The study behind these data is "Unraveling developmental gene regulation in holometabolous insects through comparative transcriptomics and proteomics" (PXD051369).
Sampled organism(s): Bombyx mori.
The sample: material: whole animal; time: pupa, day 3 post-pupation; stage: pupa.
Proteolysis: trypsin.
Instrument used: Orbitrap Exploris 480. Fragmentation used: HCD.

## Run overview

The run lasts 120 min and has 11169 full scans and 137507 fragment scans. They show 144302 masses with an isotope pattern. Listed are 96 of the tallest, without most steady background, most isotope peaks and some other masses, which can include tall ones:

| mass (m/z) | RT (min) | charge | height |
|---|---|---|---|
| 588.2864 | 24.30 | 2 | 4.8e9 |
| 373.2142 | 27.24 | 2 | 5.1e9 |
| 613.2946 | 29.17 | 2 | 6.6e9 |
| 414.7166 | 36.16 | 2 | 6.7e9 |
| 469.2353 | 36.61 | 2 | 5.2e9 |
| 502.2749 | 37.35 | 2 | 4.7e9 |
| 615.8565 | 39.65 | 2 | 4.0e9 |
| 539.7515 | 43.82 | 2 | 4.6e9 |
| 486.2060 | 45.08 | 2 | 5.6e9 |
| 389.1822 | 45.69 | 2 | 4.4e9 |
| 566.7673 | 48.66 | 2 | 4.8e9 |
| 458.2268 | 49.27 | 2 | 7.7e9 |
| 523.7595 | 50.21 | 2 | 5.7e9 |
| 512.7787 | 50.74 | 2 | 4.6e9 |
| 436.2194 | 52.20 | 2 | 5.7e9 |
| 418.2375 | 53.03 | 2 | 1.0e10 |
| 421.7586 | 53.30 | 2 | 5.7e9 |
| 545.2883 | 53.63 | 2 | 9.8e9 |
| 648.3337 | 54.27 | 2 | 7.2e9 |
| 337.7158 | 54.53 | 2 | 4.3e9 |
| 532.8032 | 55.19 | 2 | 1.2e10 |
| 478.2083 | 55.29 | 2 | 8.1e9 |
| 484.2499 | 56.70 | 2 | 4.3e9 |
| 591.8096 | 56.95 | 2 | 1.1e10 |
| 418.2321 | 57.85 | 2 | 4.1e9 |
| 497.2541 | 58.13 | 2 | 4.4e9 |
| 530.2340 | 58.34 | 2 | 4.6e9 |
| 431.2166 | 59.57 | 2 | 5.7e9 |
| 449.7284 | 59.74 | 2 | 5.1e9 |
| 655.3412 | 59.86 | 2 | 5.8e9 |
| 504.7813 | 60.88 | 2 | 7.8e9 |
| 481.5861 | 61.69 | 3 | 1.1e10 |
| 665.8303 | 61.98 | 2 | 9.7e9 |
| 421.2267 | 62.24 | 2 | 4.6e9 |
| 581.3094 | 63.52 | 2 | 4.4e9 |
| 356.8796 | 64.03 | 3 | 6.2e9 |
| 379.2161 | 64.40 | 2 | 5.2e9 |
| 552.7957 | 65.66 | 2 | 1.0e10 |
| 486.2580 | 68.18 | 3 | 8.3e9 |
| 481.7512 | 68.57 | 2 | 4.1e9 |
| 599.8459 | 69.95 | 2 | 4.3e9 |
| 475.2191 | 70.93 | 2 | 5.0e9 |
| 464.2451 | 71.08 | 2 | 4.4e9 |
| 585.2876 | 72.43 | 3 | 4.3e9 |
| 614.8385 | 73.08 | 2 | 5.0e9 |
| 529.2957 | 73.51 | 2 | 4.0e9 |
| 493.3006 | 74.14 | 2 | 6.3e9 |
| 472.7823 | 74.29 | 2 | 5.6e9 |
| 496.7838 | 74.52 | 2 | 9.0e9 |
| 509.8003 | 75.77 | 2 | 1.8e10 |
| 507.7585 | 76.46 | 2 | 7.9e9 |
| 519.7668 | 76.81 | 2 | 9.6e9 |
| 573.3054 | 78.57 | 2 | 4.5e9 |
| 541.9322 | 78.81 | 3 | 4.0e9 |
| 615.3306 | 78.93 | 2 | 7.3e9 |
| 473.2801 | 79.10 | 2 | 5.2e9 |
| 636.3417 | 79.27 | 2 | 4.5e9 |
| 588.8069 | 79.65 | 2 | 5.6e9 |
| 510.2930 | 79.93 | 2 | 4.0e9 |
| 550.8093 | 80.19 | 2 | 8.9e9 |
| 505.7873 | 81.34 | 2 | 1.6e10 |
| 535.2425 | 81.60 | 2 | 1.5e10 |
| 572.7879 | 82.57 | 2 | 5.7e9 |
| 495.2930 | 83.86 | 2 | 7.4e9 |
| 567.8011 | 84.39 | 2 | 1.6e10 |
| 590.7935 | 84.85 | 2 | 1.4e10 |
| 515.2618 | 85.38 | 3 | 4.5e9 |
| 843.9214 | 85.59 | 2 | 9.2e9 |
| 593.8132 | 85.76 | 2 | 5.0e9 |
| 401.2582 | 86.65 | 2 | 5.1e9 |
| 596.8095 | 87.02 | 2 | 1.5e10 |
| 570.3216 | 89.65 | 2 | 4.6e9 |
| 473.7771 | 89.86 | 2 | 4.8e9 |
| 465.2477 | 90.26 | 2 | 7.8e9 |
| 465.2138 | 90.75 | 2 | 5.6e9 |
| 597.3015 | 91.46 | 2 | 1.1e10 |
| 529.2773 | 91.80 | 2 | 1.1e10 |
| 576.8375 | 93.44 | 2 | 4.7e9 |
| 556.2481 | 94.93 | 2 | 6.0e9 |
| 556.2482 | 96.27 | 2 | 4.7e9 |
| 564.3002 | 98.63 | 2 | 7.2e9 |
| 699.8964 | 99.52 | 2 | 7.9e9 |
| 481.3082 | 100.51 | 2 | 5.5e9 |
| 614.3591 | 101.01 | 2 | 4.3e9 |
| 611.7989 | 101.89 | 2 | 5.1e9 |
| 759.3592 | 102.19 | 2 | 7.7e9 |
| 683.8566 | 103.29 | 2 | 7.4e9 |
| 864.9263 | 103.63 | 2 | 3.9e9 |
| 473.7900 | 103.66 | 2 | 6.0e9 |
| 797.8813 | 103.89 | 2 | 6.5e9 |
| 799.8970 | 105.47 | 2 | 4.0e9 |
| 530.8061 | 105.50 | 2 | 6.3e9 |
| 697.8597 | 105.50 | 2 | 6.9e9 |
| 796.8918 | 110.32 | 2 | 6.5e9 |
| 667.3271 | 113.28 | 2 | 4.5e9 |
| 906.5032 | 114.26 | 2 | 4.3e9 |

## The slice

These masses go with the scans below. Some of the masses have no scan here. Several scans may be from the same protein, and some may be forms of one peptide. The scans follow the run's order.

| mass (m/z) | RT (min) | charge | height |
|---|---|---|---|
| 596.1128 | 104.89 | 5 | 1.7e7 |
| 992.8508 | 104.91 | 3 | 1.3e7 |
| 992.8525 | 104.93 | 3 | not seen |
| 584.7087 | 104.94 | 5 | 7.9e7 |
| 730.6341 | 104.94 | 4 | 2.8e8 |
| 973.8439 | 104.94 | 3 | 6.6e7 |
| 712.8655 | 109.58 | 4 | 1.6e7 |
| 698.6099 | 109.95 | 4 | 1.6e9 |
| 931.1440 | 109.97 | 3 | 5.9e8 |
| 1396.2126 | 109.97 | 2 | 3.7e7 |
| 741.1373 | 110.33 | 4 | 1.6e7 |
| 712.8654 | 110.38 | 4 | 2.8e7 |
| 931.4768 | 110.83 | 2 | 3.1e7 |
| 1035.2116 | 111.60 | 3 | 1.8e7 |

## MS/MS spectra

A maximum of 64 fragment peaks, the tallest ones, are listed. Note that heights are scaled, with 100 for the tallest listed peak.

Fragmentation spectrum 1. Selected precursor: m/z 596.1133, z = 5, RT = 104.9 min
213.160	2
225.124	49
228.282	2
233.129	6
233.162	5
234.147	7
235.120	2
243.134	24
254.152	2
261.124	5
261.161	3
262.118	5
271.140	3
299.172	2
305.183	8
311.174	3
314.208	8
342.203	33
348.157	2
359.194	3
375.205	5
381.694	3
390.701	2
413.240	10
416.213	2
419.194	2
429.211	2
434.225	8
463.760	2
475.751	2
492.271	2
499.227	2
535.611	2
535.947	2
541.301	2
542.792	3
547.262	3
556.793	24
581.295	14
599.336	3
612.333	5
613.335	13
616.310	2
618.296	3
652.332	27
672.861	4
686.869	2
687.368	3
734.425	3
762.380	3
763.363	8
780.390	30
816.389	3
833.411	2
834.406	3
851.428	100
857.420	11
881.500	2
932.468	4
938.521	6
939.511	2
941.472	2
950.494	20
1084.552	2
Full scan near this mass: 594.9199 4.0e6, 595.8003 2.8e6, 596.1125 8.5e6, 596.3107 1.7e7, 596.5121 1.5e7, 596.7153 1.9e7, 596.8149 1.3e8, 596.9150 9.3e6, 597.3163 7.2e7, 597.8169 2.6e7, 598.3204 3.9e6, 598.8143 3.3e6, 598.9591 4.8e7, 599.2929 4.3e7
First choice: K[Carbamidomethyl]VLVYHEGELFPYLFNIPHYTPDK - 20%; else KVLVYH[Carbamidomethyl]EGELFPYLFNIPHYTPDK - 15%; else [Carbamidomethyl]-KVLVYHEGELFPYLFNIPHYTPDK - 5%
Too few site-determining ions to place the modification firmly.
From: Arylphorin (100862800, G9I6Y1), if the peptide is right
Explained peaks under the best match:
b9²⁺ 556.793
b10²⁺ 613.335
y7 857.420
y3 359.194
b11²⁺ isotope 687.368
y13³⁺ isotope 535.947
b8²⁺ 492.271
y7²⁺ 429.211
y10²⁺ 616.310
b11²⁺ 686.869
y9 1084.552
y13³⁺ 535.611
b7²⁺ 463.760

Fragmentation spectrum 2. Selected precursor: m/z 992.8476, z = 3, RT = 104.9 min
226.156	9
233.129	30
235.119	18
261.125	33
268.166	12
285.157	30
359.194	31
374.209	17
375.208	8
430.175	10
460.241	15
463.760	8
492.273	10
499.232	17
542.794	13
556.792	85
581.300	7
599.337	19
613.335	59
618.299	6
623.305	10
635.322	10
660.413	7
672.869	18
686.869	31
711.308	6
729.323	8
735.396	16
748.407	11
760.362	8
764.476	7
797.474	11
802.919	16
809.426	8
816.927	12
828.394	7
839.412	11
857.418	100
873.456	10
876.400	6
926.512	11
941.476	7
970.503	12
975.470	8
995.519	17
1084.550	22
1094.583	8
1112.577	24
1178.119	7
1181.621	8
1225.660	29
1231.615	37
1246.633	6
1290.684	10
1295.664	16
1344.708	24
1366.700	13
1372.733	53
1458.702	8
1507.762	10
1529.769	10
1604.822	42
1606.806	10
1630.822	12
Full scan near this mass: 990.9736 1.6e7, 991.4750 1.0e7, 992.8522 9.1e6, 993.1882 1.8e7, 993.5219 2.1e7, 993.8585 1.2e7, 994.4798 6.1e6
First choice: K[Carbamidomethyl]VLVYHEGELFPYLFNIPHYTPDK - 45%; else [Carbamidomethyl]-KVLVYHEGELFPYLFNIPHYTPDK - 25%
Too few site-determining ions to place the modification firmly.
From: Arylphorin (100862800, G9I6Y1), if the peptide is right
Explained peaks under the best match:
y7 857.418
b9²⁺ 556.792
b10²⁺ 613.335
b11 1372.733
y13 1604.822
y10 1231.615
internal-PY 261.125
y3 359.194
b11²⁺ 686.869
internal-PY-CO 233.129
b10 1225.660
b9 1112.577
y11 1344.708
y9 1084.550
internal-PH 235.119
b16-NH3²⁺ 995.519
internal-PHYT 499.232
internal-PYL 374.209
b12²⁺ 735.396
y13²⁺ 802.919
y4 460.241
b2-NH3 268.166
b13²⁺ 816.927
y8 970.503
b6 797.474
y7-H2O 839.412
b7 926.512
internal-PYLFNI 748.407
b8²⁺ 492.273
y5 623.305
internal-YHE 430.175
y12 1507.762
internal-PYLFN 635.322
y6 760.362
b7²⁺ 463.760
b5 660.413
internal-PHYTPD 711.308

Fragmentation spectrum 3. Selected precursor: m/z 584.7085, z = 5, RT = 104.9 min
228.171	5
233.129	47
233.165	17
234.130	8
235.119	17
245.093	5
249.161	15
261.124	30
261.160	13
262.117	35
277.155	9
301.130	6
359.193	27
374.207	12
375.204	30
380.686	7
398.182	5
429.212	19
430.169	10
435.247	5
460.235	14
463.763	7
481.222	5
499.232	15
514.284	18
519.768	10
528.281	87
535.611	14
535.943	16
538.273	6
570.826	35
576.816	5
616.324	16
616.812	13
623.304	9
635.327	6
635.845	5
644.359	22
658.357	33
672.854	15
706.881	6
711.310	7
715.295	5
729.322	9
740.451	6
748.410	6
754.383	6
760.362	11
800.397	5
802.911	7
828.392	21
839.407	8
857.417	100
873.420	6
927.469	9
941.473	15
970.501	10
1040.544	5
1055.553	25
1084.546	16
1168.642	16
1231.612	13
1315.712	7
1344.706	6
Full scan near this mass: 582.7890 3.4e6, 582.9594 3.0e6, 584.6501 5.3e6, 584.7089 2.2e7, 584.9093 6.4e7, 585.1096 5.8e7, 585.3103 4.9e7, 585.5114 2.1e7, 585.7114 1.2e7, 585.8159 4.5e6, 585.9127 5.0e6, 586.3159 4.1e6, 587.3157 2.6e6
First choice: KVLVYHEGELFPYLFNIPHYTPDK - 99%
From: Arylphorin (100862800, G9I6Y1)
Explained peaks:
y7 857.417
b9²⁺ 528.281
internal-PY-CO 233.129
internal-FN 262.117
b11²⁺ 658.357
internal-PY 261.124
internal-LFN 375.204
y3 359.193
b9 1055.553
y7²⁺ 429.212
internal-PH 235.119
internal-LF-CO 233.165
b10 1168.642
y9 1084.546
y13³⁺ isotope 535.943
y11²⁺ 672.854
internal-PHYT 499.232
internal-YL-CO 249.161
y13³⁺ 535.611
y10 1231.612
internal-LF 261.160
internal-PYL 374.207
y6 760.362
y8 970.501
b9-NH3²⁺ 519.768
internal-YL 277.155
y5 623.304
y7-H2O 839.407
internal-PY-CO isotope 234.130
internal-PHYTPD 711.310
y13²⁺ 802.911
y6²⁺ 380.686
b8²⁺ 463.763
b11 1315.712
internal-YH 301.130
y11 1344.706
internal-PYLFNI 748.410
b12²⁺ 706.881
b6 740.451
y12²⁺ 754.383
b2 228.171
b7²⁺ 435.247
internal-PHY 398.182

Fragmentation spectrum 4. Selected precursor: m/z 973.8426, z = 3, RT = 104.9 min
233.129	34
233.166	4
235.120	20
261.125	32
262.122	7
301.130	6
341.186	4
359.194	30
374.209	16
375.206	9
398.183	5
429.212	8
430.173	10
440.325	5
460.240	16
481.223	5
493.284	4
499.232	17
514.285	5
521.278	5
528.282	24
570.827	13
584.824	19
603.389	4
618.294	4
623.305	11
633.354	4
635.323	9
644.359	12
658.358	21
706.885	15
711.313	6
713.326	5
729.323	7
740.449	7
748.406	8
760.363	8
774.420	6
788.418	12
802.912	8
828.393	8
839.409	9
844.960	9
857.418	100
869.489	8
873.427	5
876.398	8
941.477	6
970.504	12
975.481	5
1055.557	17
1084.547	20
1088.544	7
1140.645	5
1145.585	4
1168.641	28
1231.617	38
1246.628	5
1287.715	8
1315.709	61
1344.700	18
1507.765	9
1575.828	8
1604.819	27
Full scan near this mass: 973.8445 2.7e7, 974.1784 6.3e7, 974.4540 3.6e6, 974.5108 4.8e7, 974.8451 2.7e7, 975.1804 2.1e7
Same neutral mass as scan 3, at another charge and at about the same time. Recurring here: that scan's y6, y7, y7²⁺, y8, y9, y10, y11 and y13²⁺.
First choice: KVLVYHEGELFPYLFNIPHYTPDK - 99%
From: Arylphorin (100862800, G9I6Y1)
Explained peaks:
y7 857.418
b11 1315.709
y10 1231.617
internal-PY-CO 233.129
internal-PY 261.125
y3 359.194
b10 1168.641
y13 1604.819
b9²⁺ 528.282
b11²⁺ 658.358
y9 1084.547
internal-PH 235.120
b10²⁺ 584.824
y11 1344.700
internal-PHYT 499.232
b9 1055.557
y4 460.240
internal-PYL 374.209
b12²⁺ 706.885
b13²⁺ 788.418
y8 970.504
y5 623.305
internal-YHE 430.173
y7-H2O 839.409
y12 1507.765
internal-PYLFN 635.323
b14²⁺ 844.960
internal-LFN 375.206
y6 760.363
y7²⁺ 429.212
b7 869.489
a11 1287.715
y13²⁺ 802.912
b13 1575.828
internal-PYLFNI 748.406
b6 740.449
internal-YH 301.130
internal-PHYTPD 711.313
internal-PHY 398.183
b4 440.325
internal-LFPY 521.278
a10 1140.645
b5 603.389
y3-H2O 341.186

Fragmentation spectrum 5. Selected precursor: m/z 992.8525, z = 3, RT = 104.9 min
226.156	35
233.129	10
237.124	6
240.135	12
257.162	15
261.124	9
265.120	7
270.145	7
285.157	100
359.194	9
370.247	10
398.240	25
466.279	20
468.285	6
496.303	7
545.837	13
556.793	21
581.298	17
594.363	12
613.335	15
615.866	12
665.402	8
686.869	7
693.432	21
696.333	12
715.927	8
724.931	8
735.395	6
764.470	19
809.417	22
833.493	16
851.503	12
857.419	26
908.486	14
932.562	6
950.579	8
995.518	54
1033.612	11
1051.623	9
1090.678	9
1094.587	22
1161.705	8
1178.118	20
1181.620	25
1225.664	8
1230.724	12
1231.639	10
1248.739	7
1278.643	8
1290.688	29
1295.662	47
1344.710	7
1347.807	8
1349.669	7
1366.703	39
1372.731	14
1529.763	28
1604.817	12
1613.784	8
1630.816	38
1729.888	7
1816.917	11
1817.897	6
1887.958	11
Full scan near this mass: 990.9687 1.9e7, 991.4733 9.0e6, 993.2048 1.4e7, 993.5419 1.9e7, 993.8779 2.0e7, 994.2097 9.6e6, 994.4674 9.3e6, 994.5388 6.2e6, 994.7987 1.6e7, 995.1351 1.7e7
First choice: K[Carbamidomethyl]VLVYHEGELFPYLFNIPHYTPDK - 25%; else KVLVYH[Carbamidomethyl]EGELFPYLFNIPHYTPDK - 10%
Too few site-determining ions to place the modification firmly.
From: Arylphorin (100862800, G9I6Y1), if the peptide is right
Explained peaks under the best match:
b16-NH3²⁺ 995.518
y7 857.419
b9²⁺ 556.793
b10²⁺ 613.335
b11 1372.731
y13 1604.817
y3 359.194
b10 1225.664
b11²⁺ 686.869
y11 1344.710
b12²⁺ 735.395

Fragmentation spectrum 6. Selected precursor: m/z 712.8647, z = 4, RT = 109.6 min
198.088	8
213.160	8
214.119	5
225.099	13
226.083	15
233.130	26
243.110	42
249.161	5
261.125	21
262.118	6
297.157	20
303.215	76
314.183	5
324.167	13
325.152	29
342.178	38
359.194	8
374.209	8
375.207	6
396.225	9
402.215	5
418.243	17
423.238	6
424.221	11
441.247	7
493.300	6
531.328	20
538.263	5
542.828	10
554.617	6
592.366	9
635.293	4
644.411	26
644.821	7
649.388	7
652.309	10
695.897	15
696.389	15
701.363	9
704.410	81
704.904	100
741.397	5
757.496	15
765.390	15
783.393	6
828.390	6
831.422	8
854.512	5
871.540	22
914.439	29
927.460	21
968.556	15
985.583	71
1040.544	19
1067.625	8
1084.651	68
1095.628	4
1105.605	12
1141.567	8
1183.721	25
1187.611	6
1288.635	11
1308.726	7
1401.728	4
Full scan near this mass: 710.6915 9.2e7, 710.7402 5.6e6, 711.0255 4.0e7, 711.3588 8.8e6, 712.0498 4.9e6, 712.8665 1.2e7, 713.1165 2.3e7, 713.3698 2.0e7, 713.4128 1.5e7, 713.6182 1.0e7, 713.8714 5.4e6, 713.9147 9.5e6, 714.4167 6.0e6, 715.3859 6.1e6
First choice: VLVYHEGELFPYLFNIPH[Carbamidomethyl]YTPDK - 35%
From: Arylphorin (100862800, G9I6Y1), if the peptide is right
Explained peaks:
y7 914.439
b8 927.460
b9 1040.544
y10 1288.635
y11²⁺ 701.363
y9 1141.567
y3 359.194
y13²⁺ 831.422
b2 213.160
y10²⁺ 644.821
y13³⁺ 554.617
b10 1187.611
b6 741.397
y11 1401.728

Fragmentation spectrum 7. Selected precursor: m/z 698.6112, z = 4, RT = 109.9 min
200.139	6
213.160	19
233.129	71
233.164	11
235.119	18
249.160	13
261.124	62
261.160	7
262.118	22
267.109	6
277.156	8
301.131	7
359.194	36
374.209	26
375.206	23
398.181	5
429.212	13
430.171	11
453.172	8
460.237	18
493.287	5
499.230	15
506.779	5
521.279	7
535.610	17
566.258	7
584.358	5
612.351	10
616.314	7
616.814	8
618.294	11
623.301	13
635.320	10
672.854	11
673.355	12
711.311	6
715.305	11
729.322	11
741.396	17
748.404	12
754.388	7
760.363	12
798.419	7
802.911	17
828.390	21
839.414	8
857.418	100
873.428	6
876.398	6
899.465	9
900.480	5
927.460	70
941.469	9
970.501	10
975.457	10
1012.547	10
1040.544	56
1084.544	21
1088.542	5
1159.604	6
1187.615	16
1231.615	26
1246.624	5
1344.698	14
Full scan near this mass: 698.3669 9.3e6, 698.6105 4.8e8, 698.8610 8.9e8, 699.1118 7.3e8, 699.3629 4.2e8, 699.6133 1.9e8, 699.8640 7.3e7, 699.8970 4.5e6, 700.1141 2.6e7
Against scan 4, this peptide measures about 128.09 Da lighter. Shared peaks include scan 4's y6, y7, y7²⁺, y8, y9, y10, y11 and y13²⁺. Moved by the same mass: that scan's b6 to 612.351 (b5 here), b7 to 741.396 (b6 here), b9 to 927.460 (b8 here), b10 to 1040.544 (b9 here), b11 to 1187.615 (b10 here).
First choice: VLVYHEGELFPYLFNIPHYTPDK - 99%
From: Arylphorin (100862800, G9I6Y1)
Explained peaks:
y7 857.418
internal-PY-CO 233.129
b8 927.460
internal-PY 261.124
b9 1040.544
y3 359.194
internal-PYL 374.209
y10 1231.615
internal-LFN 375.206
internal-FN 262.118
y9 1084.544
b2 213.160
internal-PH 235.119
y4 460.237
y13²⁺ 802.911
y13³⁺ 535.610
b6 741.396
b10 1187.615
internal-PHYT 499.230
y11 1344.698
y7²⁺ 429.212
y5 623.301
internal-YL-CO 249.160
y11²⁺ isotope 673.355
y6 760.363
internal-PYLFNI 748.404
internal-YHE 430.171
internal-LF-CO 233.164
y11²⁺ 672.854
b5 612.351
a9 1012.547
internal-PYLFN 635.320
y8 970.501
a8 899.465
internal-HEGE 453.172
internal-YL 277.156
y7-H2O 839.414
y10²⁺ isotope 616.814
b7 798.419
internal-LF 261.160
internal-YH 301.131
y12²⁺ 754.388
internal-LFPY 521.279
y10²⁺ 616.314
internal-PHYTPD 711.311
internal-HE 267.109
internal-PHY 398.181
a5 584.358

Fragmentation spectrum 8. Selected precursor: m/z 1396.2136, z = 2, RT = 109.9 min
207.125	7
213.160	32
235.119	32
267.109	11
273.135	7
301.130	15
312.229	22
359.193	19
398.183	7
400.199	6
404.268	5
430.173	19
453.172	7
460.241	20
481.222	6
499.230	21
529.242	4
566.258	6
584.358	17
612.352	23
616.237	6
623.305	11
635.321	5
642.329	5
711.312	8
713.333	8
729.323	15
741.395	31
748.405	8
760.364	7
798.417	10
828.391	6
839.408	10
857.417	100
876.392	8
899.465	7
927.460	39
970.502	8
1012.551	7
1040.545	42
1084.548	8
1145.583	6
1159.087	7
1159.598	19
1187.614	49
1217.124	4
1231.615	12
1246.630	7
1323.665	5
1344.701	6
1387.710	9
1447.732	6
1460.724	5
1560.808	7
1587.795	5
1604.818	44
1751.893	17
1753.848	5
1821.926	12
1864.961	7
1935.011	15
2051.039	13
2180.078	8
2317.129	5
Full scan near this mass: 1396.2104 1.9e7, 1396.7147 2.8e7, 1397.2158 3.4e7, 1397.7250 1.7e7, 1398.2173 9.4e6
Same neutral mass as scan 7, in a different charge state and at about the same time. Shared peaks include scan 7's y4, y5, y6, y7, y8, y9, y10 and y11.
First choice: VLVYHEGELFPYLFNIPHYTPDK - 99%
From: Arylphorin (100862800, G9I6Y1)
Explained peaks:
y7 857.417
b10 1187.614
y13 1604.818
b9 1040.545
b8 927.460
b2 213.160
internal-PH 235.119
b6 741.395
b5 612.352
b3 312.229
internal-PHYT 499.230
y4 460.241
y3 359.193
internal-YHE 430.173
y14 1751.893
a5 584.358
b16 1935.011
internal-YH 301.130
y17 2051.039
b15 1821.926
y10 1231.615
y5 623.305
internal-HE 267.109
b7 798.417
y7-H2O 839.408
parent-NH3²⁺ 1387.710
y18 2180.078
y9 1084.548
y8 970.502
internal-PHYTPD 711.312
internal-PYLFNI 748.405
internal-PH-CO 207.125
y15 1864.961
internal-PHY 398.183
b13 1560.808
internal-YH-CO 273.135
a8 899.465
y6 760.364
internal-HEGE 453.172
a9 1012.551
b12 1447.732
internal-VYH 400.199
y11 1344.701
y13-NH3 1587.795
y19 2317.129
internal-PYLFN 635.321
internal-VYHE 529.242
b20²⁺ 1217.124

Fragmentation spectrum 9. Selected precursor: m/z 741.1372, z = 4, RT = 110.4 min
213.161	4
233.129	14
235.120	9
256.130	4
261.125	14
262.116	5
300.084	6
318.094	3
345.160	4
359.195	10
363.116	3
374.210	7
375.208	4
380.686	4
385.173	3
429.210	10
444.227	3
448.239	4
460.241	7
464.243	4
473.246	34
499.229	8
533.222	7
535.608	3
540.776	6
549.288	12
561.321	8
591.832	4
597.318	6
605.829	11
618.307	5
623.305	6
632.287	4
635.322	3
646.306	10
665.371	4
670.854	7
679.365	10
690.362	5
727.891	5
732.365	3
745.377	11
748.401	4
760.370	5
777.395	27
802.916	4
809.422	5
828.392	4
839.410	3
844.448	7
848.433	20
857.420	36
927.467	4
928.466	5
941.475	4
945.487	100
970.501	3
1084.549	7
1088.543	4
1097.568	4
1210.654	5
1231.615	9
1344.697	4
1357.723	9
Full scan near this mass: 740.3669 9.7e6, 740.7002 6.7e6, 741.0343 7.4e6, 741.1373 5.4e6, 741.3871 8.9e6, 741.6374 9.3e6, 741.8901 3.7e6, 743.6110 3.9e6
First choice: [Acetyl]-KVLVYHEGELFPYLFNIPHYTPDK - 35%
From: Arylphorin (100862800, G9I6Y1), if the peptide is right
Explained peaks:
y7 857.420
b9²⁺ 549.288
y12-H2O²⁺ 745.377
b10²⁺ 605.829
y3 359.195
b11²⁺ 679.365
y7²⁺ 429.210
y10 1231.615
b11 1357.723
internal-PHYT 499.229
y9 1084.549
internal-PYL 374.210
y4 460.241
b11-NH3²⁺ 670.854
b9-NH3²⁺ 540.776
y5 623.305
b10-NH3²⁺ 597.318
y6 760.370
b12²⁺ 727.891
b10 1210.654
b13²⁺ 809.422
y11 1344.697
b9 1097.568
y13²⁺ 802.916
y6²⁺ 380.686
y8 970.501
y7-H2O 839.410
y13³⁺ 535.608
internal-PYLFN 635.322

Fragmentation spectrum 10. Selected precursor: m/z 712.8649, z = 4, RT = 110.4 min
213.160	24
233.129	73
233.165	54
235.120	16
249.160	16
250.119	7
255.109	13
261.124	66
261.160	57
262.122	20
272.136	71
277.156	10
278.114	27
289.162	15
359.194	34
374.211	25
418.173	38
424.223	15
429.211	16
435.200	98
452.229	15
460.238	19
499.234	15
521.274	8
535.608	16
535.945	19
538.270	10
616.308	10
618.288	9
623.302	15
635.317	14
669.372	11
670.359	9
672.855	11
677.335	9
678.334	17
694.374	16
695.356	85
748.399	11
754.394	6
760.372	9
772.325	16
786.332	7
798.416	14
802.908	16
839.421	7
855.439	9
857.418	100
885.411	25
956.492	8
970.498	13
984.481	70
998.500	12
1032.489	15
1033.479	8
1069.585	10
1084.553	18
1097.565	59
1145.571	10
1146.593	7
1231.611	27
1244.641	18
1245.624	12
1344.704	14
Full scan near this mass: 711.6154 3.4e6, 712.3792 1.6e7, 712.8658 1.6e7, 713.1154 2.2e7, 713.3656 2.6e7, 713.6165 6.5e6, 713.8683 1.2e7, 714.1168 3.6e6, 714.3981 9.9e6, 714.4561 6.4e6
Against scan 7, the neutral mass is about 57.01 Da heavier. Recurring here: that scan's y9, y10, y10²⁺, y11, y11²⁺, y12²⁺, y13²⁺ and y13³⁺. Shifted by that mass: that scan's b5 to 669.372, b6 to 798.416, b7 to 855.439, b8 to 984.481, b9 to 1097.565.
First choice: VLVYH[Carbamidomethyl]EGELFPYLFNIPHYTPDK - 70%
From: Arylphorin (100862800, G9I6Y1), if the peptide is right
Explained peaks:
y7 857.418
b8 984.481
b9 1097.565
y3 359.194
y10 1231.611
internal-PYL 374.211
b2 213.160
y4 460.238
y13³⁺ isotope 535.945
b10 1244.641
y9 1084.553
y7²⁺ 429.211
y13³⁺ 535.608
y13²⁺ 802.908
internal-PHYT 499.234
internal-YLF 424.223
y5 623.302
y11 1344.704
b6 798.416
internal-PYLFN 635.317
y8 970.498
b20²⁺ 1245.624
internal-PYLFNI 748.399
b5 669.372
y11²⁺ 672.855
y10²⁺ 616.308
internal-YLFN 538.270
y6 760.372
b7 855.439
a8 956.492
internal-LFPY 521.274
y7-H2O 839.421
y12²⁺ 754.394

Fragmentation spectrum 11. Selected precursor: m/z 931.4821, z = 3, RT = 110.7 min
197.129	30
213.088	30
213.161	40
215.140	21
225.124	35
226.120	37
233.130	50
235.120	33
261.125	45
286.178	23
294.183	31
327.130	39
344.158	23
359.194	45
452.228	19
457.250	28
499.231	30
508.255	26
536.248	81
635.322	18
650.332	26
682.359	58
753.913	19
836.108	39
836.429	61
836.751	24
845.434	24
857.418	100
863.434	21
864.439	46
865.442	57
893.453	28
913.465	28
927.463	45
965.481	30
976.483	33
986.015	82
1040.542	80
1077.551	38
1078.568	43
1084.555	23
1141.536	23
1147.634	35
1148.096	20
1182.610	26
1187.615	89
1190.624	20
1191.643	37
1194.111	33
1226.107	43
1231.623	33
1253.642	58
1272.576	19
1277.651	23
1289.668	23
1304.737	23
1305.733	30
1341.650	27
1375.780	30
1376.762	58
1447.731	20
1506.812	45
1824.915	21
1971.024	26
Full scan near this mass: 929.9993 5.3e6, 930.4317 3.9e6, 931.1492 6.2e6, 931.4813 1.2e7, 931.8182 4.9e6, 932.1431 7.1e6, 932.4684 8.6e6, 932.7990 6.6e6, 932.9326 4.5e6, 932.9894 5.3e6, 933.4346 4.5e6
First choice: VLVYHEGELFPYLFNIPHYTPDK isolated at M+1 - 90%
From: Arylphorin (100862800, G9I6Y1)
Explained peaks:
y7 857.418
b10 1187.615
b9 1040.542
y3 359.194
b8 927.463
b2 213.161
y10 1231.623
internal-PHYT 499.231
b14-H2O²⁺ 845.434
y9 1084.555
b12 1447.731
internal-PYLFN 635.322

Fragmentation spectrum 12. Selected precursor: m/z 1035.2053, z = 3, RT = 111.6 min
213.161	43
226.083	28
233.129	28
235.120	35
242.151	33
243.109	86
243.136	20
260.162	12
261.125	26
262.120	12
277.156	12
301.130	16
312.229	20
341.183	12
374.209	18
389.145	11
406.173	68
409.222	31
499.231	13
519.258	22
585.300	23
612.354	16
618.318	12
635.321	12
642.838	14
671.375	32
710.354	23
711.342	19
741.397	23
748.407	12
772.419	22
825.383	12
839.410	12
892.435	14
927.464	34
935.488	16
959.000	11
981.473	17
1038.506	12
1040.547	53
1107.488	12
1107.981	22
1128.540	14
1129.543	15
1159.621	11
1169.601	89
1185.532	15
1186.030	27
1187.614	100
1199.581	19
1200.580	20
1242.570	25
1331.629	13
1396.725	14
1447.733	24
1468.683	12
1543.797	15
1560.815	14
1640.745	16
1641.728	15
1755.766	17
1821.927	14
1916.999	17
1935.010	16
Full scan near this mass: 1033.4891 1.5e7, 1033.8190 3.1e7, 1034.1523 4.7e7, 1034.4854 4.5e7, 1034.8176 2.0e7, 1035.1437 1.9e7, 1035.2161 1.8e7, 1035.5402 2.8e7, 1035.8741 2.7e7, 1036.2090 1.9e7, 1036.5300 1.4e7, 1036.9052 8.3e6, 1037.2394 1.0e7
Compared with scan 7, the neutral mass is about 312.18 Da heavier. Shared peaks include scan 7's b2, b5, b6, b8, b9 and b10. Moved by the same mass, divided by the ion's charge: scan 7's y3 to 671.375 (y6 here), y4 to 772.419 (y7 here), y5 to 935.488 (y8 here), y7 to 1169.601 (y10 here), y7²⁺ to 585.300 (y10²⁺ here).
First choice: VLVYHEGELFPYLFNIPHYTPDKAQL - 99%
From: Arylphorin (100862800, G9I6Y1)
Explained peaks:
b10 1187.614
y10 1169.601
b9 1040.547
b2 213.161
internal-PH 235.120
b8 927.464
y2-H2O 242.151
y6 671.375
internal-PY-CO 233.129
internal-PY 261.125
b12 1447.733
y10²⁺ 585.300
b6 741.397
y7 772.419
y2-NH3 243.136
b3 312.229
internal-PYL 374.209
y16 1916.999
b5 612.354
internal-YH 301.130
y8 935.488
b16 1935.010
y13 1543.797
b15 1821.927
b13 1560.815
y12 1396.725
b11²⁺ 642.838
internal-PHYT 499.231
internal-FN 262.120
internal-PYLFNI 748.407
y2 260.162
internal-PDK 341.183
internal-PYLFN 635.321
internal-YL 277.156
a10 1159.621
y16²⁺ 959.000

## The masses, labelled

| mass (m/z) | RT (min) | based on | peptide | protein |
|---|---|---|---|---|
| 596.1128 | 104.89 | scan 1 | K[Carbamidomethyl]VLVYHEGELFPYLFNIPHYTPDK (only a guess) | Arylphorin (G9I6Y1), if the peptide is right |
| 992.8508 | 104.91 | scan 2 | K[Carbamidomethyl]VLVYHEGELFPYLFNIPHYTPDK (only a guess) | Arylphorin (G9I6Y1), if the peptide is right |
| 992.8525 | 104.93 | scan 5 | K[Carbamidomethyl]VLVYHEGELFPYLFNIPHYTPDK (only a guess) | Arylphorin (G9I6Y1), if the peptide is right |
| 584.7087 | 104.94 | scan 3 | KVLVYHEGELFPYLFNIPHYTPDK | Arylphorin (G9I6Y1) |
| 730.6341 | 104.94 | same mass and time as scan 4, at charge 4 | KVLVYHEGELFPYLFNIPHYTPDK | Arylphorin (G9I6Y1) |
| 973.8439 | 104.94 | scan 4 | KVLVYHEGELFPYLFNIPHYTPDK | Arylphorin (G9I6Y1) |
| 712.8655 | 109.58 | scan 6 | VLVYHEGELFPYLFNIPH[Carbamidomethyl]YTPDK (only a guess) | Arylphorin (G9I6Y1), if the peptide is right |
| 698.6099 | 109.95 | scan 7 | VLVYHEGELFPYLFNIPHYTPDK | Arylphorin (G9I6Y1) |
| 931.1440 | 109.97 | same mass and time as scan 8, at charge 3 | VLVYHEGELFPYLFNIPHYTPDK | Arylphorin (G9I6Y1) |
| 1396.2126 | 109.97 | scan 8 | VLVYHEGELFPYLFNIPHYTPDK | Arylphorin (G9I6Y1) |
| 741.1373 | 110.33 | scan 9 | [Acetyl]-KVLVYHEGELFPYLFNIPHYTPDK (only a guess) | Arylphorin (G9I6Y1), if the peptide is right |
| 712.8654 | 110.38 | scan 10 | VLVYH[Carbamidomethyl]EGELFPYLFNIPHYTPDK (uncertain) | Arylphorin (G9I6Y1), if the peptide is right |
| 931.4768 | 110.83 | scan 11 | VLVYHEGELFPYLFNIPHYTPDK isolated at M+1 | Arylphorin (G9I6Y1) |
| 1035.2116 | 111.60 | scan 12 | VLVYHEGELFPYLFNIPHYTPDKAQL | Arylphorin (G9I6Y1) |

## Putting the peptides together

- Scans 3, 4, 7, 8, 11 and 12: 3 peptides of Arylphorin (100862800, G9I6Y1). These scans cover residues 670-696 of its 696 residues. Scans 1, 2, 5, 6, 9 and 10 may belong here too.